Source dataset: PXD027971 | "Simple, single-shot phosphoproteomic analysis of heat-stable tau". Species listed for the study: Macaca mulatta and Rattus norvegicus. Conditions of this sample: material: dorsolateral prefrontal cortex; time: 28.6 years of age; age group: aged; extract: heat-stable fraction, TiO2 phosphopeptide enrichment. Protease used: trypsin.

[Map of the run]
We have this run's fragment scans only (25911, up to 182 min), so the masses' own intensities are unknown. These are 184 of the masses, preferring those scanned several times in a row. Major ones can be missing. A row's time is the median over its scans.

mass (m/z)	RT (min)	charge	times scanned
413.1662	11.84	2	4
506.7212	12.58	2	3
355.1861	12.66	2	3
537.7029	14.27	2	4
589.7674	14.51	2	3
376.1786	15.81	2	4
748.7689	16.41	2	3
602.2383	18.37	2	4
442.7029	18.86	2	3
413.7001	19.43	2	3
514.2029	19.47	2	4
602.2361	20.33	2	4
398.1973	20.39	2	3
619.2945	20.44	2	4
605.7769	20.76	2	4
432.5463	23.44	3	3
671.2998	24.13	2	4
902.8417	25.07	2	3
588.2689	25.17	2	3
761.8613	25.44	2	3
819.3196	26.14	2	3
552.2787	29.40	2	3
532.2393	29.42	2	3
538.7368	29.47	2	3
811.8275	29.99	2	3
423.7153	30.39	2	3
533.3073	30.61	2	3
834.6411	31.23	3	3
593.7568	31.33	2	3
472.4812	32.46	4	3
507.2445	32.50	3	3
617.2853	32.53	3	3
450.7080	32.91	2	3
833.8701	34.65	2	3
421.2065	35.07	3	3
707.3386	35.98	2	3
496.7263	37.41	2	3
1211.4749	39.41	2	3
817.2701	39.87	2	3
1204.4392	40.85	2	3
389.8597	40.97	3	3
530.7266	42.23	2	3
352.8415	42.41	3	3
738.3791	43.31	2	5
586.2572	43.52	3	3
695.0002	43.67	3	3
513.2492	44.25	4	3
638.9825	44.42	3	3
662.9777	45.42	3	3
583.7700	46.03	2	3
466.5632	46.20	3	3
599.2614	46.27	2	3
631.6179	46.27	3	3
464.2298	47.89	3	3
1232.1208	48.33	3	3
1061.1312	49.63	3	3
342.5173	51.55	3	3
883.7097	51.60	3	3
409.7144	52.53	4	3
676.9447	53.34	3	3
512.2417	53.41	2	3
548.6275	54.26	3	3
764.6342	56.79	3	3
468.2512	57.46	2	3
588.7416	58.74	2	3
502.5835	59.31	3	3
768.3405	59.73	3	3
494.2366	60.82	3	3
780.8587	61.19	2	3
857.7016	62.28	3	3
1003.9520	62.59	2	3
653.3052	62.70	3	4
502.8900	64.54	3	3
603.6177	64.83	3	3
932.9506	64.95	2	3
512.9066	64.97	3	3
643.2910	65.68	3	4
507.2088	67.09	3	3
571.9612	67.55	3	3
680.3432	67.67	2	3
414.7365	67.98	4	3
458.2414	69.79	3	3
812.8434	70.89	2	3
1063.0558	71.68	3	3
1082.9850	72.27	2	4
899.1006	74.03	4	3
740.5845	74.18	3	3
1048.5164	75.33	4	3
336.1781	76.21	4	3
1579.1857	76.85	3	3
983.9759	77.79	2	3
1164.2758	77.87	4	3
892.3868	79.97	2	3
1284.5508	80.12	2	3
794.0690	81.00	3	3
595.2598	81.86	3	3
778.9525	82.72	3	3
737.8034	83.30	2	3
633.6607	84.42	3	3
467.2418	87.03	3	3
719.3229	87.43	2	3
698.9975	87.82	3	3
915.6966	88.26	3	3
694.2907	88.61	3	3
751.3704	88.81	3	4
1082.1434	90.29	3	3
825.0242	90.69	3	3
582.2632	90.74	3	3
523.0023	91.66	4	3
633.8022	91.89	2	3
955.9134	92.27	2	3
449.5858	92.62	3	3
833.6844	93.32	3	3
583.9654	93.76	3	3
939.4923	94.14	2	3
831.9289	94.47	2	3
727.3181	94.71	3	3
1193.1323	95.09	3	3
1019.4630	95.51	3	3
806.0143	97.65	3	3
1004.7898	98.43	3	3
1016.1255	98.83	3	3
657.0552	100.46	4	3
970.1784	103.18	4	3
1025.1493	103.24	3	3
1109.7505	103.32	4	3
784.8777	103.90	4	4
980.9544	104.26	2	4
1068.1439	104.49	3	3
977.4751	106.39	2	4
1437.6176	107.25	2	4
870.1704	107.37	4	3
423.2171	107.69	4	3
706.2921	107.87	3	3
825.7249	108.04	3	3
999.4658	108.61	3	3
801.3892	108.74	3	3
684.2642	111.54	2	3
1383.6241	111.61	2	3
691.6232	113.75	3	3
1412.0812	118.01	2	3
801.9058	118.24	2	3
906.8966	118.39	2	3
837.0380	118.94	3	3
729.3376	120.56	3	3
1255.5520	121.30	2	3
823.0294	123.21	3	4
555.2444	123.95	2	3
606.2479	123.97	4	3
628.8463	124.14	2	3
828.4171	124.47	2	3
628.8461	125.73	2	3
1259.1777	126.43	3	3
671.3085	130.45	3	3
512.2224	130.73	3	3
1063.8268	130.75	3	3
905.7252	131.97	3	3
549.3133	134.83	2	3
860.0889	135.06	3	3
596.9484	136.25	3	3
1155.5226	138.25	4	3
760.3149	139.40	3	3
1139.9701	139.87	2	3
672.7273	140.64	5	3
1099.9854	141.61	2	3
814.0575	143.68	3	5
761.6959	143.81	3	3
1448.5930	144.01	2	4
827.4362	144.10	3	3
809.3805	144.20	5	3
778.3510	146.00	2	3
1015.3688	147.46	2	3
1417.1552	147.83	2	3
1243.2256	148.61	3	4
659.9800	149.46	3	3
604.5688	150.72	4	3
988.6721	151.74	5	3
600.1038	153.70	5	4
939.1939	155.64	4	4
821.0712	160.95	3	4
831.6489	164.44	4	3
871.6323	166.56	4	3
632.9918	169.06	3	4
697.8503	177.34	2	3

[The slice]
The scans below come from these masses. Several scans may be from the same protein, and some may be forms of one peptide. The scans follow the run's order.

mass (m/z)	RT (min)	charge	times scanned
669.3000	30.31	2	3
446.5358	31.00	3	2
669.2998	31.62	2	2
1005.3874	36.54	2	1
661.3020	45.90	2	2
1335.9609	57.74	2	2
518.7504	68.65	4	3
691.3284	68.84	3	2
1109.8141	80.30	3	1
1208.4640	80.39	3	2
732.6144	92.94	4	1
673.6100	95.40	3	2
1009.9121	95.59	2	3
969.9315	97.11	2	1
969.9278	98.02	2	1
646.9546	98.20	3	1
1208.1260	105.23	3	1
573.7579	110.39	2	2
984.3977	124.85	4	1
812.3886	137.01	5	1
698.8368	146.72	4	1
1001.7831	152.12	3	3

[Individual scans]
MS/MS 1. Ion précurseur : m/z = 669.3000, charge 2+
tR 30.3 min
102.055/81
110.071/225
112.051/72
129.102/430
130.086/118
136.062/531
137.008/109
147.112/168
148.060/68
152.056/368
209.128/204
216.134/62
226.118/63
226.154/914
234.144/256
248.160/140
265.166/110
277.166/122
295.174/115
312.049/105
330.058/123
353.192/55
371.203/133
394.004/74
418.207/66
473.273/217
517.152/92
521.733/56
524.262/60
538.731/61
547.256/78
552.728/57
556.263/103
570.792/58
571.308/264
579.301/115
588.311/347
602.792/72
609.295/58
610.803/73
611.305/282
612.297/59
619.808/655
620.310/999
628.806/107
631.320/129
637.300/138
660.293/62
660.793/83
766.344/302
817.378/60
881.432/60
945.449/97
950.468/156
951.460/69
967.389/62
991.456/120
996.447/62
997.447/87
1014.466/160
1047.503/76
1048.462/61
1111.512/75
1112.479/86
ID: KPS(ph)QADM(ox)LHSK (confident)
From: Ermin (ERMN, A0A1D5Q5I2)
Assignments:
102.055/81 ?
110.071/225 immonium H
112.051/72 ?
129.102/430 y1-H2O
130.086/118 y1-NH3
136.062/531 ?
137.008/109 ?
147.112/168 y1
148.060/68 ?
152.056/368 ?
209.128/204 b2-NH3
216.134/62 y2-H2O
226.118/63 ?
226.154/914 b2
234.144/256 y2
248.160/140 ?
265.166/110 ?
277.166/122 ?
295.174/115 b3-H3PO4
312.049/105 ?
330.058/123 ?
353.192/55 y3-H2O
371.203/133 y3
394.004/74 ?
418.207/66 ?
473.273/217 ?
517.152/92 ?
521.733/56 ?
524.262/60 ?
538.731/61 ?
547.256/78 b10-H3PO4^2+
552.728/57 b9^2+
556.263/103 y10-H3PO4^2+
570.792/58 ?
571.308/264 ?
579.301/115 ?
588.311/347 ?
602.792/72 ?
609.295/58 b6-H3PO4
610.803/73 ?
611.305/282 ?
612.297/59 ?
619.808/655 ?
620.310/999 parent-H3PO4^2+
628.806/107 ?
631.320/129 y5
637.300/138 parent-CH4SO^2+
660.293/62 parent-H2O^2+
660.793/83 parent-H2O^2+ iso1
766.344/302 ?
817.378/60 y7
881.432/60 ?
945.449/97 y8
950.468/156 ?
951.460/69 ?
967.389/62 b8
991.456/120 ?
996.447/62 ?
997.447/87 ?
1014.466/160 y9-H3PO4
1047.503/76 ?
1048.462/61 ?
1111.512/75 y10-H3PO4
1112.479/86 ?

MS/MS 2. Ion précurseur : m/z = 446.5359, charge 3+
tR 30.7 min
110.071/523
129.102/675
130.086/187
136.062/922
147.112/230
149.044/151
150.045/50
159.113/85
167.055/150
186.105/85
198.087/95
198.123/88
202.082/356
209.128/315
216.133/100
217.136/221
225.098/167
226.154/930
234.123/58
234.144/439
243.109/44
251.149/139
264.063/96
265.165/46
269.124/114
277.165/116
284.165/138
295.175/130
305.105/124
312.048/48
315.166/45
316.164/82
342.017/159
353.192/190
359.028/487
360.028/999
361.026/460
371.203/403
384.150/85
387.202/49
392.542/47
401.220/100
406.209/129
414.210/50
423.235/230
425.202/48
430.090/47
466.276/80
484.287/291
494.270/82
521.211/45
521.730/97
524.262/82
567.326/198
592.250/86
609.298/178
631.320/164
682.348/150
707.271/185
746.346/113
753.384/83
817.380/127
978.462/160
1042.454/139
The same neutral mass as scan 1, in a different charge state and at about the same time. The peaks in common include scan 1's b2, y1, y2, y3, y5 and y7.
ID: KPS(ph)QADM(ox)LHSK (confident)
From: Ermin (ERMN, A0A1D5Q5I2)
Assignments:
110.071/523 immonium H
129.102/675 y1-H2O
130.086/187 y1-NH3
136.062/922 ?
147.112/230 y1
149.044/151 ?
150.045/50 ?
159.113/85 ?
167.055/150 ?
186.105/85 y3^2+
198.087/95 ?
198.123/88 ?
202.082/356 ?
209.128/315 b2-NH3
216.133/100 y2-H2O
217.136/221 ?
225.098/167 internal HS
226.154/930 b2
234.123/58 ?
234.144/439 y2
243.109/44 ?
251.149/139 internal LH
264.063/96 ?
265.165/46 ?
269.124/114 ?
277.165/116 ?
284.165/138 y5-CH4SO^2+
295.175/130 b3-H3PO4
305.105/124 ?
312.048/48 ?
315.166/45 ?
316.164/82 y5^2+
342.017/159 ?
353.192/190 y3-H2O
359.028/487 ?
360.028/999 ?
361.026/460 ?
371.203/403 y3
384.150/85 ?
387.202/49 ?
392.542/47 ?
401.220/100 ?
406.209/129 ?
414.210/50 ?
423.235/230 b4-H3PO4
425.202/48 parent-CH4SO^3+
430.090/47 ?
466.276/80 y4-H2O
484.287/291 y4
494.270/82 b5-H3PO4
521.211/45 b4
521.730/97 ?
524.262/82 ?
567.326/198 y5-CH4SO
592.250/86 b5
609.298/178 b6-H3PO4
631.320/164 y5
682.348/150 y6-CH4SO
707.271/185 b6
746.346/113 y6
753.384/83 y7-CH4SO
817.380/127 y7
978.462/160 ?
1042.454/139 ?

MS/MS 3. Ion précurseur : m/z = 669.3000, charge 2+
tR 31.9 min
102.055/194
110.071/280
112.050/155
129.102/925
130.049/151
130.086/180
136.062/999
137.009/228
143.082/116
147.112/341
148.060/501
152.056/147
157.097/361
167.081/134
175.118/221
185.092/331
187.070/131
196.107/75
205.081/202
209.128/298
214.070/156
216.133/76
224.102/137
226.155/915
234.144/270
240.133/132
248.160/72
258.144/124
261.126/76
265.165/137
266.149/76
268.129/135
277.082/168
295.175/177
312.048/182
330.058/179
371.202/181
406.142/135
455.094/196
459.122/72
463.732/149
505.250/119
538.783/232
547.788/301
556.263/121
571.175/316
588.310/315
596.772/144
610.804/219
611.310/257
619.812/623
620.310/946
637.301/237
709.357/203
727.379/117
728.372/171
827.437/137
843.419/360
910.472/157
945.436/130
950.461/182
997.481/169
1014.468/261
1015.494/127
The same precursor as scan 1, but 2 min later. Recurring here: that scan's b2, y1, y2, y3 and y8.
ID: KPS(ph)QADM(ox)LHSK (confident)
From: Ermin (ERMN, A0A1D5Q5I2)
Assignments:
102.055/194 ?
110.071/280 immonium H
112.050/155 ?
129.102/925 y1-H2O
130.049/151 ?
130.086/180 y1-NH3
136.062/999 ?
137.009/228 ?
143.082/116 ?
147.112/341 y1
148.060/501 ?
152.056/147 ?
157.097/361 ?
167.081/134 ?
175.118/221 ?
185.092/331 ?
187.070/131 ?
196.107/75 ?
205.081/202 ?
209.128/298 b2-NH3
214.070/156 ?
216.133/76 y2-H2O
224.102/137 ?
226.155/915 b2
234.144/270 y2
240.133/132 ?
248.160/72 ?
258.144/124 ?
261.126/76 ?
265.165/137 ?
266.149/76 ?
268.129/135 ?
277.082/168 ?
295.175/177 b3-H3PO4
312.048/182 ?
330.058/179 ?
371.202/181 y3
406.142/135 ?
455.094/196 ?
459.122/72 ?
463.732/149 ?
505.250/119 ?
538.783/232 ?
547.788/301 ?
556.263/121 y10-H3PO4^2+
571.175/316 ?
588.310/315 ?
596.772/144 ?
610.804/219 ?
611.310/257 ?
619.812/623 ?
620.310/946 parent-H3PO4^2+
637.301/237 parent-CH4SO^2+
709.357/203 ?
727.379/117 ?
728.372/171 ?
827.437/137 ?
843.419/360 ?
910.472/157 ?
945.436/130 y8
950.461/182 ?
997.481/169 ?
1014.468/261 y9-H3PO4
1015.494/127 ?

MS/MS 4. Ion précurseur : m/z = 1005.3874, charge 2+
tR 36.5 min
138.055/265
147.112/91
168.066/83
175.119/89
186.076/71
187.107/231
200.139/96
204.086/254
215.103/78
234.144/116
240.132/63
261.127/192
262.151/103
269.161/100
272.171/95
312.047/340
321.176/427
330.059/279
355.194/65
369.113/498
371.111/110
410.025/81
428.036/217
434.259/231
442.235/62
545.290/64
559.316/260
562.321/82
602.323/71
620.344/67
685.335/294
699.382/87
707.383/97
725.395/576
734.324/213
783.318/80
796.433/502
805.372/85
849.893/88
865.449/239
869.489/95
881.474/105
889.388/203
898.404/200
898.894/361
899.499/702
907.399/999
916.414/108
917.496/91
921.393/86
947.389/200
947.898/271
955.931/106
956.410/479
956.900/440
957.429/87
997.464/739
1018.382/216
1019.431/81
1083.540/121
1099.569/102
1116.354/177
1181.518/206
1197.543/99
ID: DVDDGSGS(ph)PHS(ph)PHQLSSK (leaning) or DVDDGS(ph)GSPHS(ph)PHQLSSK (doubtful)
The site of the modification is ambiguous.
From: non-specific serine/threonine protein kinase (WNK1, I0FUC0)
Assignments (best match):
138.055/265 ?
147.112/91 y1
168.066/83 ?
175.119/89 ?
186.076/71 ?
187.107/231 a2
200.139/96 ?
204.086/254 ?
215.103/78 b2
234.144/116 y2
240.132/63 ?
261.127/192 ?
262.151/103 ?
269.161/100 ?
272.171/95 ?
312.047/340 ?
321.176/427 y3
330.059/279 ?
355.194/65 ?
369.113/498 ?
371.111/110 ?
410.025/81 ?
428.036/217 ?
434.259/231 y4
442.235/62 ?
545.290/64 y5-NH3
559.316/260 ?
562.321/82 y5
602.323/71 ?
620.344/67 ?
685.335/294 ?
699.382/87 y6
707.383/97 ?
725.395/576 ?
734.324/213 y14-H3PO4^2+
783.318/80 y14^2+
796.433/502 y7
805.372/85 ?
849.893/88 ?
865.449/239 y8-H3PO4
869.489/95 ?
881.474/105 ?
889.388/203 ?
898.404/200 ?
898.894/361 y17-H3PO4^2+
899.499/702 ?
907.399/999 ?
916.414/108 ?
917.496/91 ?
921.393/86 ?
947.389/200 ?
947.898/271 ?
955.931/106 ?
956.410/479 parent-H3PO4^2+
956.900/440 ?
957.429/87 ?
997.464/739 ?
1018.382/216 ?
1019.431/81 ?
1083.540/121 ?
1099.569/102 y10-H3PO4
1116.354/177 b11-H3PO4
1181.518/206 ?
1197.543/99 y10

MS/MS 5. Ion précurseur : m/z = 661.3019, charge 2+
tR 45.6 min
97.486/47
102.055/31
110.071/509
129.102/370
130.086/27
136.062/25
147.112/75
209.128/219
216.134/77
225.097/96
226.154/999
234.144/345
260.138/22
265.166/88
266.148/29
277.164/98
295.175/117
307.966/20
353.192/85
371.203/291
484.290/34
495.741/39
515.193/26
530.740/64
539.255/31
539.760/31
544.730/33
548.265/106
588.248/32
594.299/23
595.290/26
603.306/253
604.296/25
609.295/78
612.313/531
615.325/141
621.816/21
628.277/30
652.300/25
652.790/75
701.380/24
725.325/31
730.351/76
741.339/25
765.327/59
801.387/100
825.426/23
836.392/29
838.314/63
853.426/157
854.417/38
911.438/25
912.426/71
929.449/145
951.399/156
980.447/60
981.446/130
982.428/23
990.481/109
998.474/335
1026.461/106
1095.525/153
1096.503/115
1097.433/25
Compared with scan 1, the neutral mass is about 16.00 Da lighter. Shared peaks include scan 1's b2, y1, y2 and y3. Shifted by that mass, divided by the ion's charge: that scan's b8 to 951.399, b9^2+ to 544.730, y5 to 615.325, y7 to 801.387, y8 to 929.449.
ID: KPS(ph)QADMLHSK (confident)
From: Ermin (ERMN, A0A1D5Q5I2)
Assignments:
97.486/47 ?
102.055/31 ?
110.071/509 immonium H
129.102/370 y1-H2O
130.086/27 y1-NH3
136.062/25 ?
147.112/75 y1
209.128/219 b2-NH3
216.134/77 y2-H2O
225.097/96 internal HS
226.154/999 b2
234.144/345 y2
260.138/22 ?
265.166/88 ?
266.148/29 ?
277.164/98 ?
295.175/117 b3-H3PO4
307.966/20 ?
353.192/85 y3-H2O
371.203/291 y3
484.290/34 y4
495.741/39 b9-H3PO4^2+
515.193/26 ?
530.740/64 ?
539.255/31 b10-H3PO4^2+
539.760/31 b10-H3PO4^2+ iso1
544.730/33 b9^2+
548.265/106 y10-H3PO4^2+
588.248/32 b10^2+
594.299/23 ?
595.290/26 ?
603.306/253 ?
604.296/25 ?
609.295/78 b6-H3PO4
612.313/531 parent-H3PO4^2+
615.325/141 y5
621.816/21 ?
628.277/30 ?
652.300/25 parent-H2O^2+
652.790/75 parent-NH3^2+
701.380/24 ?
725.325/31 ?
730.351/76 y6
741.339/25 ?
765.327/59 ?
801.387/100 y7
825.426/23 ?
836.392/29 ?
838.314/63 b7
853.426/157 b8-H3PO4
854.417/38 ?
911.438/25 y8-H2O
912.426/71 y8-NH3
929.449/145 y8
951.399/156 b8
980.447/60 ?
981.446/130 ?
982.428/23 ?
990.481/109 b9-H3PO4
998.474/335 y9-H3PO4
1026.461/106 ?
1095.525/153 y10-H3PO4
1096.503/115 ?
1097.433/25 ?

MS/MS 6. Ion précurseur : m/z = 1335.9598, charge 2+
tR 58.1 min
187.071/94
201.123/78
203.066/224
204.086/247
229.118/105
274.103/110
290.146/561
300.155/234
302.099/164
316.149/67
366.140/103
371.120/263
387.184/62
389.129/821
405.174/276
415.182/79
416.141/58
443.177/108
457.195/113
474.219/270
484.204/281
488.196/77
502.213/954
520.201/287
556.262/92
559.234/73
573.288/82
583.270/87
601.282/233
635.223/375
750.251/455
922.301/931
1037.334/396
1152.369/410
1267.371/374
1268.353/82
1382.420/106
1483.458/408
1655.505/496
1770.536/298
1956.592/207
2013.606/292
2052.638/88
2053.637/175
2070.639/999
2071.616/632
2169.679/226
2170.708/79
ID: SDADLVGGGEDGDTDDDDGDDDDDDR (confident)
From: Receptor-type tyrosine-protein phosphatase zeta (PTPRZ1, F7DJJ9)
Assignments:
187.071/94 internal DA
201.123/78 internal DL-CO
203.066/224 b2
204.086/247 ?
229.118/105 internal DL
274.103/110 b3
290.146/561 y2
300.155/234 internal ADL
302.099/164 internal DAD
316.149/67 ?
366.140/103 ?
371.120/263 b4-H2O
387.184/62 ?
389.129/821 b4
405.174/276 y3
415.182/79 internal DADL
416.141/58 ?
443.177/108 ?
457.195/113 ?
474.219/270 a5
484.204/281 b5-H2O
488.196/77 ?
502.213/954 b5
520.201/287 y4
556.262/92 ?
559.234/73 ?
573.288/82 a6
583.270/87 b6-H2O
601.282/233 b6
635.223/375 y5
750.251/455 y6
922.301/931 y8
1037.334/396 y9
1152.369/410 y10
1267.371/374 y11
1268.353/82 ?
1382.420/106 y12
1483.458/408 y13
1655.505/496 y15
1770.536/298 y16
1956.592/207 y18
2013.606/292 y19
2052.638/88 y20-H2O
2053.637/175 y20-NH3
2070.639/999 y20
2071.616/632 ?
2169.679/226 y21
2170.708/79 ?

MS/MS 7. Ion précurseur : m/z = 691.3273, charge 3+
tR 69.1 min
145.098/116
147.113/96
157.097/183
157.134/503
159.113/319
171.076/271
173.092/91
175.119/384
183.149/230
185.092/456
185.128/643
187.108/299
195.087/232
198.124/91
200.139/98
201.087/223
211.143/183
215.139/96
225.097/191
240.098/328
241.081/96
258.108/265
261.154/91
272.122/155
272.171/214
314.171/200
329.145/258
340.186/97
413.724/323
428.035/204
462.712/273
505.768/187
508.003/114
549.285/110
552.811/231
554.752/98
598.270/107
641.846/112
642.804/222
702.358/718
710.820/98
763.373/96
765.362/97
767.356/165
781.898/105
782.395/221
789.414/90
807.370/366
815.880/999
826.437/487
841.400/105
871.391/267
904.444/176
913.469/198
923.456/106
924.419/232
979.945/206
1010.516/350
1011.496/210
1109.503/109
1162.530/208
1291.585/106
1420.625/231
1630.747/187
ID: IAEQPLEEEEDEDRKNK (fairly confident)
From: Ermin (ERMN, A0A1D5Q5I2)
Assignments:
145.098/116 ?
147.113/96 y1
157.097/183 ?
157.134/503 a2
159.113/319 ?
171.076/271 ?
173.092/91 ?
175.119/384 ?
183.149/230 ?
185.092/456 ?
185.128/643 b2
187.108/299 ?
195.087/232 ?
198.124/91 ?
200.139/98 ?
201.087/223 ?
211.143/183 ?
215.139/96 ?
225.097/191 ?
240.098/328 ?
241.081/96 ?
258.108/265 ?
261.154/91 y2
272.122/155 ?
272.171/214 ?
314.171/200 b3
329.145/258 internal AEQ
340.186/97 internal PLE
413.724/323 ?
428.035/204 ?
462.712/273 ?
505.768/187 ?
508.003/114 ?
549.285/110 ?
552.811/231 ?
554.752/98 ?
598.270/107 internal PLEEE
641.846/112 ?
642.804/222 ?
702.358/718 ?
710.820/98 y11^2+
763.373/96 ?
765.362/97 ?
767.356/165 y12^2+
781.898/105 ?
782.395/221 ?
789.414/90 y6
807.370/366 y13-NH3^2+
815.880/999 y13^2+
826.437/487 ?
841.400/105 ?
871.391/267 y14-NH3^2+
904.444/176 y7
913.469/198 ?
923.456/106 ?
924.419/232 ?
979.945/206 y16^2+
1010.516/350 ?
1011.496/210 ?
1109.503/109 ?
1162.530/208 y9
1291.585/106 y10
1420.625/231 y11
1630.747/187 y13

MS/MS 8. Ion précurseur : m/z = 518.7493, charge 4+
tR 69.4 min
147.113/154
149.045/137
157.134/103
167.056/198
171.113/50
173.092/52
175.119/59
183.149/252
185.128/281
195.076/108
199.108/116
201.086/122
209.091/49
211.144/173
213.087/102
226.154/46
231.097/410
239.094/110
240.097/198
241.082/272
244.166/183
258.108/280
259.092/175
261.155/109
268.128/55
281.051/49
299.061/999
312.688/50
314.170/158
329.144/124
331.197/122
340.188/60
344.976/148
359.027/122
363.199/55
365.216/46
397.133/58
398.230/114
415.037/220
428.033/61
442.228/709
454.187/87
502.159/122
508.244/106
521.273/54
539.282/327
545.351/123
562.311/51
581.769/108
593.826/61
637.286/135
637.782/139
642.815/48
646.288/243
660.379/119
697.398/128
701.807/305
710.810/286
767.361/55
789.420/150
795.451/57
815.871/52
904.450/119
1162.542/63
Same neutral mass as scan 7, in a different charge state and at about the same time. Shared peaks include scan 7's y1, y2, y6, y7, y9, y11^2+, y12^2+ and y13^2+.
ID: IAEQPLEEEEDEDRKNK (confident)
From: Ermin (ERMN, A0A1D5Q5I2)
Assignments:
147.113/154 y1
149.045/137 ?
157.134/103 a2
167.056/198 ?
171.113/50 ?
173.092/52 ?
175.119/59 ?
183.149/252 ?
185.128/281 b2
195.076/108 ?
199.108/116 ?
201.086/122 ?
209.091/49 ?
211.144/173 ?
213.087/102 ?
226.154/46 ?
231.097/410 ?
239.094/110 ?
240.097/198 ?
241.082/272 ?
244.166/183 ?
258.108/280 ?
259.092/175 ?
261.155/109 y2
268.128/55 ?
281.051/49 ?
299.061/999 ?
312.688/50 ?
314.170/158 b3
329.144/124 internal AEQ
331.197/122 ?
340.188/60 internal PLE
344.976/148 ?
359.027/122 ?
363.199/55 ?
365.216/46 ?
397.133/58 ?
398.230/114 ?
415.037/220 ?
428.033/61 ?
442.228/709 b4
454.187/87 ?
502.159/122 ?
508.244/106 y8-H2O^2+
521.273/54 b5-H2O
539.282/327 b5
545.351/123 y4
562.311/51 ?
581.769/108 y9^2+
593.826/61 ?
637.286/135 y10-H2O^2+
637.782/139 y10-NH3^2+
642.815/48 ?
646.288/243 y10^2+
660.379/119 y5
697.398/128 ?
701.807/305 y11-H2O^2+
710.810/286 y11^2+
767.361/55 y12^2+
789.420/150 y6
795.451/57 ?
815.871/52 y13^2+
904.450/119 y7
1162.542/63 y9

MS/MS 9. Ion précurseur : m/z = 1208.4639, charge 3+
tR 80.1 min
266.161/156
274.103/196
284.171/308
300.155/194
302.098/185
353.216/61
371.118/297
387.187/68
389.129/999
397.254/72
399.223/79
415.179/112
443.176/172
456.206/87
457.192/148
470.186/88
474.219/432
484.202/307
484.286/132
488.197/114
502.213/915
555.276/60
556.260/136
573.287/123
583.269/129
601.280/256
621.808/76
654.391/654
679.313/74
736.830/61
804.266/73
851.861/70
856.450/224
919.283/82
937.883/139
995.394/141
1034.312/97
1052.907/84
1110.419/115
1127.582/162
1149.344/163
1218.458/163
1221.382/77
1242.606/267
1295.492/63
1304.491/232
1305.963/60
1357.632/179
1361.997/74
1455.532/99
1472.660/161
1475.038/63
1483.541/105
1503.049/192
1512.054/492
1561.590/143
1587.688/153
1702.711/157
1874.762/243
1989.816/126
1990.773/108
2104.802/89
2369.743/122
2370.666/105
Against scan 6, the neutral mass is about 952.46 Da heavier. Recurring here: scan 6's b3, b4, b5 and b6. Shifted by that mass: scan 6's y2 to 1242.606 (y11 here), y3 to 1357.632 (y12 here), y4 to 1472.660 (y13 here), y5 to 1587.688 (y14 here), y6 to 1702.711 (y15 here).
ID: SDADLVGGGEDGDTDDDDGDDDDDDRDSDGLSIHK (confident)
From: Receptor-type tyrosine-protein phosphatase zeta (PTPRZ1, F7DJJ9)
Assignments:
266.161/156 y2-H2O
274.103/196 b3
284.171/308 y2
300.155/194 internal ADL
302.098/185 internal DAD
353.216/61 ?
371.118/297 b4-H2O
387.187/68 ?
389.129/999 b4
397.254/72 y3
399.223/79 internal ADLV
415.179/112 internal DADL
443.176/172 ?
456.206/87 ?
457.192/148 ?
470.186/88 ?
474.219/432 a5
484.202/307 b5-H2O
484.286/132 y4
488.197/114 ?
502.213/915 b5
555.276/60 ?
556.260/136 ?
573.287/123 a6
583.269/129 b6-H2O
601.280/256 b6
621.808/76 y11^2+
654.391/654 y6
679.313/74 y12^2+
736.830/61 y13^2+
804.266/73 ?
851.861/70 y15^2+
856.450/224 y8
919.283/82 ?
937.883/139 y17^2+
995.394/141 y18^2+
1034.312/97 ?
1052.907/84 y19^2+
1110.419/115 y20^2+
1127.582/162 y10
1149.344/163 ?
1218.458/163 y22^2+
1221.382/77 ?
1242.606/267 y11
1295.492/63 y24-H2O^2+
1304.491/232 y24^2+
1305.963/60 ?
1357.632/179 y12
1361.997/74 y25^2+
1455.532/99 ?
1472.660/161 y13
1475.038/63 y28-NH3^2+
1483.541/105 y28^2+
1503.049/192 y29-H2O^2+
1512.054/492 y29^2+
1561.590/143 y30^2+
1587.688/153 y14
1702.711/157 y15
1874.762/243 y17
1989.816/126 ?
1990.773/108 ?
2104.802/89 y19
2369.743/122 ?
2370.666/105 ?

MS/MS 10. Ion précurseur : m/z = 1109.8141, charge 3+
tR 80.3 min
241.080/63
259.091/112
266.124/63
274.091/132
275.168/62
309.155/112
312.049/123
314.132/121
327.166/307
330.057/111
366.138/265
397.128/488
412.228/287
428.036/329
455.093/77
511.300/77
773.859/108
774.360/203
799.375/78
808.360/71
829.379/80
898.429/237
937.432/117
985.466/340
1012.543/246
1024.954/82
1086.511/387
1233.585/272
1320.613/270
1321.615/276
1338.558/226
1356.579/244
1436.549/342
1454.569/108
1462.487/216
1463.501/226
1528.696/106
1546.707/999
ID: TNSDS(ph)ALHQSTMTPTQPESFTSGSQDVHQK picked at isotope +1 (doubtful) or TNS(ph)DSALHQSTMTPTQPESFTSGSQDVHQK picked at isotope +1 (doubtful) or T(ph)NSDSALHQSTMTPTQPESFTSGSQDVHQK picked at isotope +1 (doubtful) or TNSDSALHQS(ph)TMTPTQPESFTSGSQDVHQK picked at isotope +1 (doubtful)
The site of the modification is ambiguous.
From: CREB-regulated transcription coactivator 1 isoform 1 (CRTC1, I2CTY8), if the peptide is right
Assignments (best match):
241.080/63 ?
259.091/112 ?
266.124/63 internal HQ
274.091/132 ?
275.168/62 y2
309.155/112 internal PTQ-H2O
312.049/123 ?
314.132/121 internal PES
327.166/307 internal PTQ
330.057/111 ?
366.138/265 ?
397.128/488 ?
412.228/287 y3
428.036/329 ?
455.093/77 ?
511.300/77 y4
773.859/108 y14^2+
774.360/203 y14^2+ iso1
799.375/78 ?
808.360/71 b8-H3PO4
829.379/80 y15-NH3^2+
898.429/237 y8
937.432/117 ?
985.466/340 y9
1012.543/246 ?
1024.954/82 ?
1086.511/387 y10
1233.585/272 y11
1320.613/270 y12
1321.615/276 y12 iso1
1338.558/226 ?
1356.579/244 b13-H3PO4
1436.549/342 b13-H2O
1454.569/108 b13
1462.487/216 ?
1463.501/226 ?
1528.696/106 y14-H2O
1546.707/999 y14

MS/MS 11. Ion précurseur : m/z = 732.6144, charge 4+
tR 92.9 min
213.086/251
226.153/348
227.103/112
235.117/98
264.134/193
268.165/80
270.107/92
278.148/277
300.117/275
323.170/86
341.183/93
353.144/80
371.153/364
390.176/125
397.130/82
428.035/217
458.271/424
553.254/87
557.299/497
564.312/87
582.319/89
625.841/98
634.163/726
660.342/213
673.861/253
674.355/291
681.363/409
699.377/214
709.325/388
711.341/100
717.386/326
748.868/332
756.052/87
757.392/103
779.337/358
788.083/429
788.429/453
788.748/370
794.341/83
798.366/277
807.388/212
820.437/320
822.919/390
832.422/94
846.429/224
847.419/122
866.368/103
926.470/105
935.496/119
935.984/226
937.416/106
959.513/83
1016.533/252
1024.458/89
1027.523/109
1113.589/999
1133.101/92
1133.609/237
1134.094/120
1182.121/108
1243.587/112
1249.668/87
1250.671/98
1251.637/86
ID: ASET(ph)PPPVAQPKPEAPHPGLEATLQER (leaning) or AS(ph)ETPPPVAQPKPEAPHPGLEATLQER (doubtful)
The site of the modification is ambiguous.
From: Coiled-coil and C2 domain-containing protein 1A (CC2D1A, F6YXZ2)
Assignments (best match):
213.086/251 ?
226.153/348 ?
227.103/112 ?
235.117/98 ?
264.134/193 ?
268.165/80 internal PVA
270.107/92 b3-H2O
278.148/277 ?
300.117/275 ?
323.170/86 ?
341.183/93 ?
353.144/80 ?
371.153/364 b4-H3PO4
390.176/125 ?
397.130/82 ?
428.035/217 ?
458.271/424 ?
553.254/87 ?
557.299/497 y10^2+
564.312/87 ?
582.319/89 ?
625.841/98 ?
634.163/726 ?
660.342/213 ?
673.861/253 ?
674.355/291 y12^2+
681.363/409 ?
699.377/214 y6-H2O
709.325/388 ?
711.341/100 ?
717.386/326 y6
748.868/332 ?
756.052/87 ?
757.392/103 ?
779.337/358 ?
788.083/429 y22^3+
788.429/453 ?
788.748/370 ?
794.341/83 ?
798.366/277 ?
807.388/212 ?
820.437/320 y23^3+
822.919/390 y15^2+
832.422/94 b9-H3PO4
846.429/224 y7
847.419/122 ?
866.368/103 ?
926.470/105 ?
935.496/119 y17^2+
935.984/226 b19-H3PO4^2+
937.416/106 ?
959.513/83 y8
1016.533/252 y9
1024.458/89 ?
1027.523/109 ?
1113.589/999 y10
1133.101/92 y21^2+
1133.609/237 y21^2+ iso1
1134.094/120 ?
1182.121/108 ?
1243.587/112 ?
1249.668/87 ?
1250.671/98 ?
1251.637/86 ?

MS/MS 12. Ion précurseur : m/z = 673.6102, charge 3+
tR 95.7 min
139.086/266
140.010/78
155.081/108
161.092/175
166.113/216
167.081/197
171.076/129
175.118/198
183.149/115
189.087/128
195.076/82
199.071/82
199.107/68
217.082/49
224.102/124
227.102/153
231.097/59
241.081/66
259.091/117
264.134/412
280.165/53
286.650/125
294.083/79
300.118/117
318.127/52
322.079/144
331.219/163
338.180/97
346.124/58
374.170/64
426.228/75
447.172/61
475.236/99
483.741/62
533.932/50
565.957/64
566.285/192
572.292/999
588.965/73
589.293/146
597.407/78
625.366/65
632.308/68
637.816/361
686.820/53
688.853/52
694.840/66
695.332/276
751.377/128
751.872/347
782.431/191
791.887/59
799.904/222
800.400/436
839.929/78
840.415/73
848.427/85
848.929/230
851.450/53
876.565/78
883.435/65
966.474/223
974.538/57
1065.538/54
ID: TSEELT(ph)DVDS(ph)PLPHYR (confident)
From: Ermin (ERMN, A0A1D5Q5I2)
Assignments:
139.086/266 ?
140.010/78 ?
155.081/108 ?
161.092/175 a2
166.113/216 ?
167.081/197 ?
171.076/129 b2-H2O
175.118/198 y1
183.149/115 ?
189.087/128 b2
195.076/82 ?
199.071/82 ?
199.107/68 ?
217.082/49 ?
224.102/124 ?
227.102/153 ?
231.097/59 ?
241.081/66 ?
259.091/117 ?
264.134/412 ?
280.165/53 ?
286.650/125 y4^2+
294.083/79 ?
300.118/117 b3-H2O
318.127/52 b3
322.079/144 ?
331.219/163 ?
338.180/97 y2
346.124/58 internal SEE
374.170/64 ?
426.228/75 y7-H3PO4^2+
447.172/61 b4
475.236/99 y3
483.741/62 y8-H3PO4^2+
533.932/50 ?
565.957/64 ?
566.285/192 ?
572.292/999 y4
588.965/73 ?
589.293/146 ?
597.407/78 ?
625.366/65 ?
632.308/68 ?
637.816/361 ?
686.820/53 ?
688.853/52 ?
694.840/66 ?
695.332/276 ?
751.377/128 ?
751.872/347 ?
782.431/191 y6
791.887/59 ?
799.904/222 ?
800.400/436 ?
839.929/78 ?
840.415/73 ?
848.427/85 ?
848.929/230 ?
851.450/53 y7-H3PO4
876.565/78 ?
883.435/65 ?
966.474/223 y8-H3PO4
974.538/57 ?
1065.538/54 y9-H3PO4

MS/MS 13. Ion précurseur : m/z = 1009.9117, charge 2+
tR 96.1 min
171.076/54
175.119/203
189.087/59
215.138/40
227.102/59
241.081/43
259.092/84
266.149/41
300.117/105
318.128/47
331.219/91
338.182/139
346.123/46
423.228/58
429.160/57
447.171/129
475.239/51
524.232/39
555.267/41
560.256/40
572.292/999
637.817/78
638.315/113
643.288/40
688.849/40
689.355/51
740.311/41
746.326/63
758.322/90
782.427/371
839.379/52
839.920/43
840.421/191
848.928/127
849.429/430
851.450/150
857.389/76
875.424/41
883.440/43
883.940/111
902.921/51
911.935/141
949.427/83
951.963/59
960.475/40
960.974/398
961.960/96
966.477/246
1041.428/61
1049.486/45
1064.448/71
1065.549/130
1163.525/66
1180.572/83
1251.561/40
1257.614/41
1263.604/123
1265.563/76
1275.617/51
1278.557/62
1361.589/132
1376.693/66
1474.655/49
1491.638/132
The same neutral mass as scan 12, at another charge and at about the same time. The peaks in common include that scan's b2, b3, b4, y1, y2, y3, y4 and y6.
ID: TSEELT(ph)DVDS(ph)PLPHYR (confident)
From: Ermin (ERMN, A0A1D5Q5I2)
Assignments:
171.076/54 b2-H2O
175.119/203 y1
189.087/59 b2
215.138/40 ?
227.102/59 ?
241.081/43 internal EE-H2O
259.092/84 internal EE
266.149/41 ?
300.117/105 b3-H2O
318.128/47 b3
331.219/91 ?
338.182/139 y2
346.123/46 internal SEE
423.228/58 ?
429.160/57 b4-H2O
447.171/129 b4
475.239/51 y3
524.232/39 ?
555.267/41 y4-NH3
560.256/40 b5
572.292/999 y4
637.817/78 ?
638.315/113 ?
643.288/40 b6-H3PO4
688.849/40 ?
689.355/51 ?
740.311/41 ?
746.326/63 ?
758.322/90 b7-H3PO4
782.427/371 y6
839.379/52 ?
839.920/43 ?
840.421/191 ?
848.928/127 ?
849.429/430 ?
851.450/150 y7-H3PO4
857.389/76 b8-H3PO4
875.424/41 ?
883.440/43 ?
883.940/111 ?
902.921/51 ?
911.935/141 ?
949.427/83 y7
951.963/59 ?
960.475/40 ?
960.974/398 ?
961.960/96 ?
966.477/246 y8-H3PO4
1041.428/61 ?
1049.486/45 ?
1064.448/71 y8
1065.549/130 y9-H3PO4
1163.525/66 y9
1180.572/83 y10-H3PO4
1251.561/40 ?
1257.614/41 ?
1263.604/123 ?
1265.563/76 ?
1275.617/51 ?
1278.557/62 y10
1361.589/132 y11-H3PO4
1376.693/66 ?
1474.655/49 ?
1491.638/132 ?

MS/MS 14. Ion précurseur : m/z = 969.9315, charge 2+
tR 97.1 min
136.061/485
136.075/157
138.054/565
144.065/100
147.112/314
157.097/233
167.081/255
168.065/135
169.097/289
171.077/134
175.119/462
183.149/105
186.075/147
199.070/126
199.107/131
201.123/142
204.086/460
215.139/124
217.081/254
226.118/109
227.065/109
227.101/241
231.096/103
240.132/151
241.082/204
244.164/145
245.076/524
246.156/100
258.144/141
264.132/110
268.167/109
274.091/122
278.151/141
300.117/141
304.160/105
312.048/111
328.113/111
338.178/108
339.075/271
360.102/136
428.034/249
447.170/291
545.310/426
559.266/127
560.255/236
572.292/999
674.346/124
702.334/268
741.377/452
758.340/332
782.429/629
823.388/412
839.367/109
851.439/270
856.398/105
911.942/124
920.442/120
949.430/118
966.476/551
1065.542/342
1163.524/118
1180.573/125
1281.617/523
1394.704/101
Compared with scan 12, this peptide measures about 79.96 Da lighter. The peaks in common include scan 12's b4, y1, y2, y4 and y6.
ID: TSEELTDVDS(ph)PLPHYR (confident)
From: Ermin (ERMN, A0A1D5Q5I2)
Assignments:
136.061/485 ?
136.075/157 immonium Y
138.054/565 ?
144.065/100 ?
147.112/314 ?
157.097/233 ?
167.081/255 ?
168.065/135 ?
169.097/289 ?
171.077/134 b2-H2O
175.119/462 y1
183.149/105 ?
186.075/147 ?
199.070/126 ?
199.107/131 ?
201.123/142 ?
204.086/460 ?
215.139/124 ?
217.081/254 ?
226.118/109 ?
227.065/109 ?
227.101/241 ?
231.096/103 ?
240.132/151 ?
241.082/204 ?
244.164/145 ?
245.076/524 ?
246.156/100 ?
258.144/141 ?
264.132/110 ?
268.167/109 ?
274.091/122 ?
278.151/141 ?
300.117/141 b3-H2O
304.160/105 ?
312.048/111 ?
328.113/111 ?
338.178/108 y2
339.075/271 ?
360.102/136 ?
428.034/249 ?
447.170/291 b4
545.310/426 ?
559.266/127 ?
560.255/236 b5
572.292/999 y4
674.346/124 ?
702.334/268 ?
741.377/452 ?
758.340/332 ?
782.429/629 y6
823.388/412 ?
839.367/109 ?
851.439/270 ?
856.398/105 ?
911.942/124 ?
920.442/120 ?
949.430/118 y7
966.476/551 y8-H3PO4
1065.542/342 y9-H3PO4
1163.524/118 y9
1180.573/125 y10-H3PO4
1281.617/523 y11-H3PO4
1394.704/101 y12-H3PO4

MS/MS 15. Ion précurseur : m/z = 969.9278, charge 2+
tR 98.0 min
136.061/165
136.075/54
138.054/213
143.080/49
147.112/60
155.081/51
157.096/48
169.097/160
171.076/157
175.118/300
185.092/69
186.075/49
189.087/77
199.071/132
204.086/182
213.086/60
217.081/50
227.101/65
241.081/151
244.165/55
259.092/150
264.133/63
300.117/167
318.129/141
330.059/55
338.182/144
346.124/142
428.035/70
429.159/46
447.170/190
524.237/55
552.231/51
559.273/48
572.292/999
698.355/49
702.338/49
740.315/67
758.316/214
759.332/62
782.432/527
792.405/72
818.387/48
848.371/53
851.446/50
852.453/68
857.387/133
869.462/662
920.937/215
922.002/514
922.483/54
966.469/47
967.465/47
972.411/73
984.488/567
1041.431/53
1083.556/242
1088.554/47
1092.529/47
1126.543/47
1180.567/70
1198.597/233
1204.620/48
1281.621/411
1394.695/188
Same precursor as scan 14. A modification may sit on another residue here, which would move the fragments between the two sites. Recurring here: that scan's b4, y1, y2, y4 and y6.
ID: TSEELT(ph)DVDSPLPHYR (confident)
From: Ermin (ERMN, A0A1D5Q5I2)
Assignments:
136.061/165 ?
136.075/54 immonium Y
138.054/213 ?
143.080/49 ?
147.112/60 ?
155.081/51 ?
157.096/48 internal SP-CO
169.097/160 ?
171.076/157 b2-H2O
175.118/300 y1
185.092/69 internal SP
186.075/49 ?
189.087/77 b2
199.071/132 internal SE-H2O
204.086/182 ?
213.086/60 ?
217.081/50 internal SE
227.101/65 ?
241.081/151 internal EE-H2O
244.165/55 ?
259.092/150 internal EE
264.133/63 ?
300.117/167 b3-H2O
318.129/141 b3
330.059/55 ?
338.182/144 y2
346.124/142 internal SEE
428.035/70 ?
429.159/46 b4-H2O
447.170/190 b4
524.237/55 ?
552.231/51 ?
559.273/48 ?
572.292/999 y4
698.355/49 ?
702.338/49 ?
740.315/67 ?
758.316/214 b7-H3PO4
759.332/62 ?
782.432/527 y6
792.405/72 ?
818.387/48 ?
848.371/53 ?
851.446/50 y7-H2O
852.453/68 ?
857.387/133 b8-H3PO4
869.462/662 y7
920.937/215 parent-H3PO4^2+
922.002/514 ?
922.483/54 ?
966.469/47 y8-H2O
967.465/47 y8-NH3
972.411/73 b9-H3PO4
984.488/567 y8
1041.431/53 ?
1083.556/242 y9
1088.554/47 ?
1092.529/47 ?
1126.543/47 ?
1180.567/70 y10-H2O
1198.597/233 ?
1204.620/48 ?
1281.621/411 y11-H3PO4
1394.695/188 y12-H3PO4

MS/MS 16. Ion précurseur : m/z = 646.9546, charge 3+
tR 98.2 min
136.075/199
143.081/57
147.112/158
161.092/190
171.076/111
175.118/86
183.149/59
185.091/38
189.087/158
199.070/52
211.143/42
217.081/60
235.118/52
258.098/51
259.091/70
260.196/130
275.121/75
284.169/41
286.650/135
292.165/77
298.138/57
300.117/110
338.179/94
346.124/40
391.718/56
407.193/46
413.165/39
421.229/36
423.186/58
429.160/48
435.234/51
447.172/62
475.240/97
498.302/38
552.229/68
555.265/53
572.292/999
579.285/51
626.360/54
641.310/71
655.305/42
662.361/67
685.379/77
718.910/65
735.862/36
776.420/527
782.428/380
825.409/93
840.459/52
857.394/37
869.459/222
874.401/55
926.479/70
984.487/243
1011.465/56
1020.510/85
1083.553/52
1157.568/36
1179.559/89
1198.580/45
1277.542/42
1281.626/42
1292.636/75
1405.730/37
The same neutral mass as scan 15, in a different charge state and at about the same time. The peaks in common include that scan's b4, y1, y2, y4, y6, y7, y8 and y9.
ID: TSEELT(ph)DVDSPLPHYR (confident)
From: Ermin (ERMN, A0A1D5Q5I2)
Assignments:
136.075/199 immonium Y
143.081/57 ?
147.112/158 ?
161.092/190 a2
171.076/111 b2-H2O
175.118/86 y1
183.149/59 internal PL-CO
185.091/38 internal SP
189.087/158 b2
199.070/52 internal SE-H2O
211.143/42 internal PL
217.081/60 internal SE
235.118/52 internal PH
258.098/51 ?
259.091/70 internal EE
260.196/130 ?
275.121/75 ?
284.169/41 ?
286.650/135 y4^2+
292.165/77 ?
298.138/57 ?
300.117/110 b3-H2O
338.179/94 y2
346.124/40 internal SEE
391.718/56 y6^2+
407.193/46 ?
413.165/39 ?
421.229/36 ?
423.186/58 ?
429.160/48 b4-H2O
435.234/51 y7^2+
447.172/62 b4
475.240/97 y3
498.302/38 ?
552.229/68 ?
555.265/53 y4-NH3
572.292/999 y4
579.285/51 ?
626.360/54 ?
641.310/71 y11-H3PO4^2+
655.305/42 ?
662.361/67 ?
685.379/77 y5
718.910/65 ?
735.862/36 ?
776.420/527 ?
782.428/380 y6
825.409/93 ?
840.459/52 ?
857.394/37 b8-H3PO4
869.459/222 y7
874.401/55 ?
926.479/70 ?
984.487/243 y8
1011.465/56 ?
1020.510/85 ?
1083.553/52 y9
1157.568/36 ?
1179.559/89 ?
1198.580/45 y10
1277.542/42 ?
1281.626/42 y11-H3PO4
1292.636/75 ?
1405.730/37 ?

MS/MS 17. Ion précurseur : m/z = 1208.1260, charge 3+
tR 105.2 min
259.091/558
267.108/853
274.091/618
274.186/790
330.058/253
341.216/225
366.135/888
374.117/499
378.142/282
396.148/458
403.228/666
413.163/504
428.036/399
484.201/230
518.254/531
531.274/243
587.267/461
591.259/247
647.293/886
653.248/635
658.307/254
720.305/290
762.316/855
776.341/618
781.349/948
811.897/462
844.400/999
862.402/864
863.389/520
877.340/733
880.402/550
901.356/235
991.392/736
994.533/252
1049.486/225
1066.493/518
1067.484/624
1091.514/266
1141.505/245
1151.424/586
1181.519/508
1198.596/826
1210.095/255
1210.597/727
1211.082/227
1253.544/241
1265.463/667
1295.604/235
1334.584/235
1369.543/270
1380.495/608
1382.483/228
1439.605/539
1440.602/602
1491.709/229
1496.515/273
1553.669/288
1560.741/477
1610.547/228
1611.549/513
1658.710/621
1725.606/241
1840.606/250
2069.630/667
ID: HEEEQKVWDEEINDDDDDDNC(cam)NDDEDEVR picked at isotope +1 (fairly confident) or HEEEQKVWDEEIN(deam)DDDDDDNC(cam)NDDEDEVR (doubtful)
A deamidated peptide is hard to tell from a heavier isotope of the unmodified one.
From: Ermin (ERMN, A0A1D5Q5I2)
Assignments (best match):
259.091/558 internal EE
267.108/853 b2
274.091/618 ?
274.186/790 y2
330.058/253 ?
341.216/225 ?
366.135/888 ?
374.117/499 internal DEE
378.142/282 b3-H2O
396.148/458 b3
403.228/666 y3
413.163/504 ?
428.036/399 ?
484.201/230 ?
518.254/531 y4
531.274/243 ?
587.267/461 ?
591.259/247 b9^2+
647.293/886 y5
653.248/635 b5
658.307/254 ?
720.305/290 b11^2+
762.316/855 y6
776.341/618 ?
781.349/948 b6
811.897/462 ?
844.400/999 ?
862.402/864 b7-H2O
863.389/520 b7-NH3
877.340/733 y7
880.402/550 b7
901.356/235 ?
991.392/736 y8
994.533/252 ?
1049.486/225 ?
1066.493/518 b8
1067.484/624 ?
1091.514/266 ?
1141.505/245 ?
1151.424/586 y9
1181.519/508 b9
1198.596/826 ?
1210.095/255 ?
1210.597/727 ?
1211.082/227 ?
1253.544/241 ?
1265.463/667 y10
1295.604/235 ?
1334.584/235 ?
1369.543/270 ?
1380.495/608 y11
1382.483/228 ?
1439.605/539 b11
1440.602/602 b11 iso1
1491.709/229 ?
1496.515/273 ?
1553.669/288 ?
1560.741/477 ?
1610.547/228 y13
1611.549/513 y13 iso1
1658.710/621 ?
1725.606/241 ?
1840.606/250 y15
2069.630/667 ?

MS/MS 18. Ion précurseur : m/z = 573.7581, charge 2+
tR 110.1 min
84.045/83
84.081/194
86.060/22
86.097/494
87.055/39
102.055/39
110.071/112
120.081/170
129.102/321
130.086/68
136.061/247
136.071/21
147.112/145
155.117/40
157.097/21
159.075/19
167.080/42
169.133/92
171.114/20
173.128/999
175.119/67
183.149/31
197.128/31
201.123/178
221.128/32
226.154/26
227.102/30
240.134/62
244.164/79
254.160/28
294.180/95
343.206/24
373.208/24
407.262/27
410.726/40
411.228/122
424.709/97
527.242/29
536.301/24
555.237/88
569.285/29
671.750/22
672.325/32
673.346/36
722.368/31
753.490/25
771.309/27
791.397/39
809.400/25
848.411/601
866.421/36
ID: SLGS(ph)ADELFK (fairly confident)
From: Early endosome antigen 1 (EEA1, A0A5F7ZEM7)
Assignments:
84.045/83 immonium E-H2O
84.081/194 immonium K-NH3
86.060/22 ?
86.097/494 immonium L/I
87.055/39 ?
102.055/39 immonium E
110.071/112 ?
120.081/170 immonium F
129.102/321 y1-H2O
130.086/68 y1-NH3
136.061/247 ?
136.071/21 ?
147.112/145 y1
155.117/40 ?
157.097/21 ?
159.075/19 ?
167.080/42 ?
169.133/92 ?
171.114/20 internal LG
173.128/999 a2
175.119/67 ?
183.149/31 ?
197.128/31 ?
201.123/178 b2
221.128/32 ?
226.154/26 ?
227.102/30 ?
240.134/62 b3-H2O
244.164/79 ?
254.160/28 ?
294.180/95 y2
343.206/24 ?
373.208/24 ?
407.262/27 y3
410.726/40 ?
411.228/122 ?
424.709/97 y8-H3PO4^2+
527.242/29 ?
536.301/24 y4
555.237/88 ?
569.285/29 ?
671.750/22 ?
672.325/32 ?
673.346/36 ?
722.368/31 y6
753.490/25 ?
771.309/27 ?
791.397/39 ?
809.400/25 ?
848.411/601 y8-H3PO4
866.421/36 ?

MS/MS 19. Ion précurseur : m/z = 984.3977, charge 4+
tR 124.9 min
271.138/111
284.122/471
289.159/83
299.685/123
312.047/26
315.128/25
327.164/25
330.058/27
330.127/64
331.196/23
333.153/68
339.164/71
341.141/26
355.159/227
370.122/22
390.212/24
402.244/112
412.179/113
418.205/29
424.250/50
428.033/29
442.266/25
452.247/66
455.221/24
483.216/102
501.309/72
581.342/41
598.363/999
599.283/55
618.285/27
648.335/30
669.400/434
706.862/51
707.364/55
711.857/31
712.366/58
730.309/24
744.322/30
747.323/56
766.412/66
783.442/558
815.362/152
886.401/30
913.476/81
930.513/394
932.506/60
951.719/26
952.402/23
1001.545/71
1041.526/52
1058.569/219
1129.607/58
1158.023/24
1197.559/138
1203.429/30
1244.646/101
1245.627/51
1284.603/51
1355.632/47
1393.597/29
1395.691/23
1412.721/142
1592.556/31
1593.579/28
ID: unassigned

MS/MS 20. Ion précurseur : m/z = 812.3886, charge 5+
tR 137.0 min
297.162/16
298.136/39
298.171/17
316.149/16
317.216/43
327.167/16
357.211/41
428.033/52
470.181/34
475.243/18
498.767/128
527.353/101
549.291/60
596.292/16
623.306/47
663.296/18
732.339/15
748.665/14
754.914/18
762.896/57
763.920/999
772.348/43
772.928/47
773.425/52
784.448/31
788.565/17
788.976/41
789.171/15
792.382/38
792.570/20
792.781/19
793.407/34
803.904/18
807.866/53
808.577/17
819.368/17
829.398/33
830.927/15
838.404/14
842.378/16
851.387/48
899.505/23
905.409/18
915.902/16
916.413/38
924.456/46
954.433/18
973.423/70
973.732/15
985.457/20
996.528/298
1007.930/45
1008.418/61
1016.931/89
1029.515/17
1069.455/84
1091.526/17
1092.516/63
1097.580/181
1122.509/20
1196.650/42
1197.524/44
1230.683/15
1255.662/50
ID: KHEEVSQFKEEGDASEDSPLSSASSQAVTPDEQPILGK picked at isotope +1 (fairly confident)
From: Ermin (ERMN, A0A1D5Q5I2)
Assignments:
297.162/16 ?
298.136/39 internal EVS-H2O
298.171/17 internal SPL
316.149/16 internal EVS
317.216/43 y3
327.167/16 ?
357.211/41 ?
428.033/52 ?
470.181/34 internal PDEQ
475.243/18 ?
498.767/128 y9^2+
527.353/101 y5
549.291/60 y10^2+
596.292/16 ?
623.306/47 b5
663.296/18 ?
732.339/15 ?
748.665/14 ?
754.914/18 ?
762.896/57 ?
763.920/999 ?
772.348/43 b13^2+
772.928/47 ?
773.425/52 ?
784.448/31 y7
788.565/17 ?
788.976/41 ?
789.171/15 ?
792.382/38 ?
792.570/20 ?
792.781/19 ?
793.407/34 ?
803.904/18 ?
807.866/53 b14^2+
808.577/17 parent-H2O^5+
819.368/17 ?
829.398/33 ?
830.927/15 ?
838.404/14 b7
842.378/16 b15-H2O^2+
851.387/48 b15^2+
899.505/23 ?
905.409/18 ?
915.902/16 b16^2+
916.413/38 ?
924.456/46 ?
954.433/18 b27^3+
973.423/70 b17^2+
973.732/15 ?
985.457/20 b8
996.528/298 y9
1007.930/45 b18-H2O^2+
1008.418/61 b18-NH3^2+
1016.931/89 b18^2+
1029.515/17 ?
1069.455/84 ?
1091.526/17 ?
1092.516/63 ?
1097.580/181 y10
1122.509/20 ?
1196.650/42 y11
1197.524/44 ?
1230.683/15 ?
1255.662/50 ?

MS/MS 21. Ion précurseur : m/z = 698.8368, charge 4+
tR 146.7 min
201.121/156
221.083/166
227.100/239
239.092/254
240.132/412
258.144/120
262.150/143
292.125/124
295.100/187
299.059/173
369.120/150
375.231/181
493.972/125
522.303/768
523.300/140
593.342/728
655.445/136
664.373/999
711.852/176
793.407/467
ID: EKPELS(ph)EPSHLNGPSSDLEAAFLSR picked at isotope +2 (doubtful) or EKPELSEPS(ph)HLNGPSSDLEAAFLSR picked at isotope +2 (doubtful) or EKPELSEPSHLNGPS(ph)SDLEAAFLSR picked at isotope +2 (doubtful) or EKPELS(ph)EPSHLN(deam)GPSSDLEAAFLSR picked at isotope +1 (doubtful)
From: non-specific serine/threonine protein kinase (WNK1, I0FUC0), if the peptide is right
Assignments (best match):
201.121/156 internal LS
221.083/166 ?
227.100/239 internal PE
239.092/254 ?
240.132/412 b2-H2O
258.144/120 b2
262.150/143 y2
292.125/124 ?
295.100/187 ?
299.059/173 ?
369.120/150 ?
375.231/181 y3
493.972/125 ?
522.303/768 y4
523.300/140 ?
593.342/728 y5
655.445/136 ?
664.373/999 y6
711.852/176 ?
793.407/467 y7

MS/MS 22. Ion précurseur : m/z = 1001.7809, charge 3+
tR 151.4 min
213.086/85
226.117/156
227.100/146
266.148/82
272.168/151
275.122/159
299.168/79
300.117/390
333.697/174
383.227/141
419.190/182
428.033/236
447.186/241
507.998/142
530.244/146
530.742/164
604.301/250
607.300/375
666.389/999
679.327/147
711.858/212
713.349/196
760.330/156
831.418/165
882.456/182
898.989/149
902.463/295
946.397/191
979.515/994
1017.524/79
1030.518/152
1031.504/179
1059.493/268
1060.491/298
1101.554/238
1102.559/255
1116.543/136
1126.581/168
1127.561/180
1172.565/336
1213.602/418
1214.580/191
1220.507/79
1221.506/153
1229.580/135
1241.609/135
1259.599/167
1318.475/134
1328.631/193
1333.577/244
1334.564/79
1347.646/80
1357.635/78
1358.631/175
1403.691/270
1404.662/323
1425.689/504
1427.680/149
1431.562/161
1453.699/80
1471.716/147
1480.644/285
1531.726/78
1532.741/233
ID: KTS(ph)FDQDSDVDIFPSDFPSEPPSLPR (doubtful) or KTSFDQDS(ph)DVDIFPSDFPSEPPSLPR (doubtful) or KT(ph)SFDQDSDVDIFPSDFPSEPPSLPR (doubtful)
The site of the modification is ambiguous.
From: DNA topoisomerase 2 (TOP2B, F7E563)
Assignments (best match):
213.086/85 ?
226.117/156 ?
227.100/146 ?
266.148/82 ?
272.168/151 y2
275.122/159 ?
299.168/79 b3-H3PO4
300.117/390 internal PSD
333.697/174 y6^2+
383.227/141 ?
419.190/182 ?
428.033/236 ?
447.186/241 internal FPSD
507.998/142 ?
530.244/146 ?
530.742/164 ?
604.301/250 ?
607.300/375 ?
666.389/999 y6
679.327/147 ?
711.858/212 ?
713.349/196 y13^2+
760.330/156 ?
831.418/165 ?
882.456/182 y8
898.989/149 ?
902.463/295 ?
946.397/191 ?
979.515/994 y9
1017.524/79 ?
1030.518/152 ?
1031.504/179 ?
1059.493/268 ?
1060.491/298 ?
1101.554/238 ?
1102.559/255 ?
1116.543/136 ?
1126.581/168 y10
1127.561/180 ?
1172.565/336 ?
1213.602/418 ?
1214.580/191 ?
1220.507/79 b11-H3PO4
1221.506/153 ?
1229.580/135 ?
1241.609/135 y11
1259.599/167 ?
1318.475/134 b11
1328.631/193 y12
1333.577/244 b12-H3PO4
1334.564/79 ?
1347.646/80 ?
1357.635/78 ?
1358.631/175 ?
1403.691/270 ?
1404.662/323 ?
1425.689/504 y13
1427.680/149 ?
1431.562/161 b12
1453.699/80 ?
1471.716/147 ?
1480.644/285 b13-H3PO4
1531.726/78 ?
1532.741/233 ?

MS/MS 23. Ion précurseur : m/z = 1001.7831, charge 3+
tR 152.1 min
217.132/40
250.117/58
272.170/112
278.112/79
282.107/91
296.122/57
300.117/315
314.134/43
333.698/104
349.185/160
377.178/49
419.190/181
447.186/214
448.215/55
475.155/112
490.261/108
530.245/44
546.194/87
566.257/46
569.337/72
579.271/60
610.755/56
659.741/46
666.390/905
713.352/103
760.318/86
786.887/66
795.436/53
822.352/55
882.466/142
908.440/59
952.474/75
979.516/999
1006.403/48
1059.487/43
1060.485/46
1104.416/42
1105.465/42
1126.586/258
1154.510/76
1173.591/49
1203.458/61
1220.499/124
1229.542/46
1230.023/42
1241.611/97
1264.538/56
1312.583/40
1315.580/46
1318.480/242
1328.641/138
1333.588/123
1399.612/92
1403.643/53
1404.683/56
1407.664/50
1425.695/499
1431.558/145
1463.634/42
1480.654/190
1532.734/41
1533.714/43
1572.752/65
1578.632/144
ID: KTSFDQDS(ph)DVDIFPSDFPSEPPSLPR (fairly confident)
From: DNA topoisomerase 2 (TOP2B, F7E563)
Assignments:
217.132/40 ?
250.117/58 ?
272.170/112 y2
278.112/79 ?
282.107/91 internal PSD-H2O
296.122/57 internal PSE-H2O
300.117/315 internal PSD
314.134/43 internal PSE
333.698/104 y6^2+
349.185/160 ?
377.178/49 ?
419.190/181 ?
447.186/214 internal FPSD
448.215/55 ?
475.155/112 ?
490.261/108 y9^2+
530.245/44 ?
546.194/87 ?
566.257/46 ?
569.337/72 y5
579.271/60 b5
610.755/56 b11-H3PO4^2+
659.741/46 b11^2+
666.390/905 y6
713.352/103 y13^2+
760.318/86 ?
786.887/66 y14^2+
795.436/53 y7
822.352/55 b7
882.466/142 y8
908.440/59 ?
952.474/75 ?
979.516/999 y9
1006.403/48 b9-H3PO4
1059.487/43 ?
1060.485/46 ?
1104.416/42 ?
1105.465/42 b10-H3PO4
1126.586/258 y10
1154.510/76 ?
1173.591/49 ?
1203.458/61 b10
1220.499/124 b11-H3PO4
1229.542/46 ?
1230.023/42 ?
1241.611/97 y11
1264.538/56 ?
1312.583/40 ?
1315.580/46 ?
1318.480/242 b11
1328.641/138 y12
1333.588/123 b12-H3PO4
1399.612/92 ?
1403.643/53 ?
1404.683/56 ?
1407.664/50 y13-H2O
1425.695/499 y13
1431.558/145 b12
1463.634/42 ?
1480.654/190 b13-H3PO4
1532.734/41 ?
1533.714/43 ?
1572.752/65 y14
1578.632/144 b13

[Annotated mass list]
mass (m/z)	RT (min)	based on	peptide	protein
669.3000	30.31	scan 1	KPS(ph)QADM(ox)LHSK	ERMN
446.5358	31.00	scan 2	KPS(ph)QADM(ox)LHSK	ERMN
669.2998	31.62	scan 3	KPS(ph)QADM(ox)LHSK	ERMN
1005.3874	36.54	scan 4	DVDDGSGS(ph)PHS(ph)PHQLSSK (site uncertain)	WNK1
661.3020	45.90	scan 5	KPS(ph)QADMLHSK	ERMN
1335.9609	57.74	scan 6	SDADLVGGGEDGDTDDDDGDDDDDDR	PTPRZ1
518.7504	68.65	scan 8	IAEQPLEEEEDEDRKNK	ERMN
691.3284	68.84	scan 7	IAEQPLEEEEDEDRKNK	ERMN
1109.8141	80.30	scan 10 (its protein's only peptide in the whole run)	TNSDS(ph)ALHQSTMTPTQPESFTSGSQDVHQK picked at isotope +1 (only a guess)	CRTC1, if the peptide is right (rests on one peptide)
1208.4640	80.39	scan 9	SDADLVGGGEDGDTDDDDGDDDDDDRDSDGLSIHK	PTPRZ1
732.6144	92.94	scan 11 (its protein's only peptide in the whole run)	ASET(ph)PPPVAQPKPEAPHPGLEATLQER (site uncertain)	CC2D1A (rests on one peptide)
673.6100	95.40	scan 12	TSEELT(ph)DVDS(ph)PLPHYR	ERMN
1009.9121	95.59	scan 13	TSEELT(ph)DVDS(ph)PLPHYR	ERMN
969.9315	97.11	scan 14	TSEELTDVDS(ph)PLPHYR	ERMN
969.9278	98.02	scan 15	TSEELT(ph)DVDSPLPHYR	ERMN
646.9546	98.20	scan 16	TSEELT(ph)DVDSPLPHYR	ERMN
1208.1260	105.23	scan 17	HEEEQKVWDEEINDDDDDDNC(cam)NDDEDEVR picked at isotope +1	ERMN
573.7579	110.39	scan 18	SLGS(ph)ADELFK	EEA1
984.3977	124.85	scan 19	unassigned	-
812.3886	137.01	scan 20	KHEEVSQFKEEGDASEDSPLSSASSQAVTPDEQPILGK picked at isotope +1	ERMN
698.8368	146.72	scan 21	EKPELS(ph)EPSHLNGPSSDLEAAFLSR picked at isotope +2 (only a guess)	WNK1, if the peptide is right
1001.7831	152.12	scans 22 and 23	KTSFDQDS(ph)DVDIFPSDFPSEPPSLPR	TOP2B

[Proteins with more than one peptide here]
- Scans 1, 2, 3, 5, 7, 8, 12, 13, 14, 15, 16, 17 and 20: 5 peptides of Ermin (ERMN, A0A1D5Q5I2). These scans cover residues 65-80, 169-185, 199-238 and 245-282 of its 320 residues.
- Scans 6 and 9: 2 peptides of Receptor-type tyrosine-protein phosphatase zeta (PTPRZ1, F7DJJ9). These scans cover residues 1411-1445 of its 2319 residues.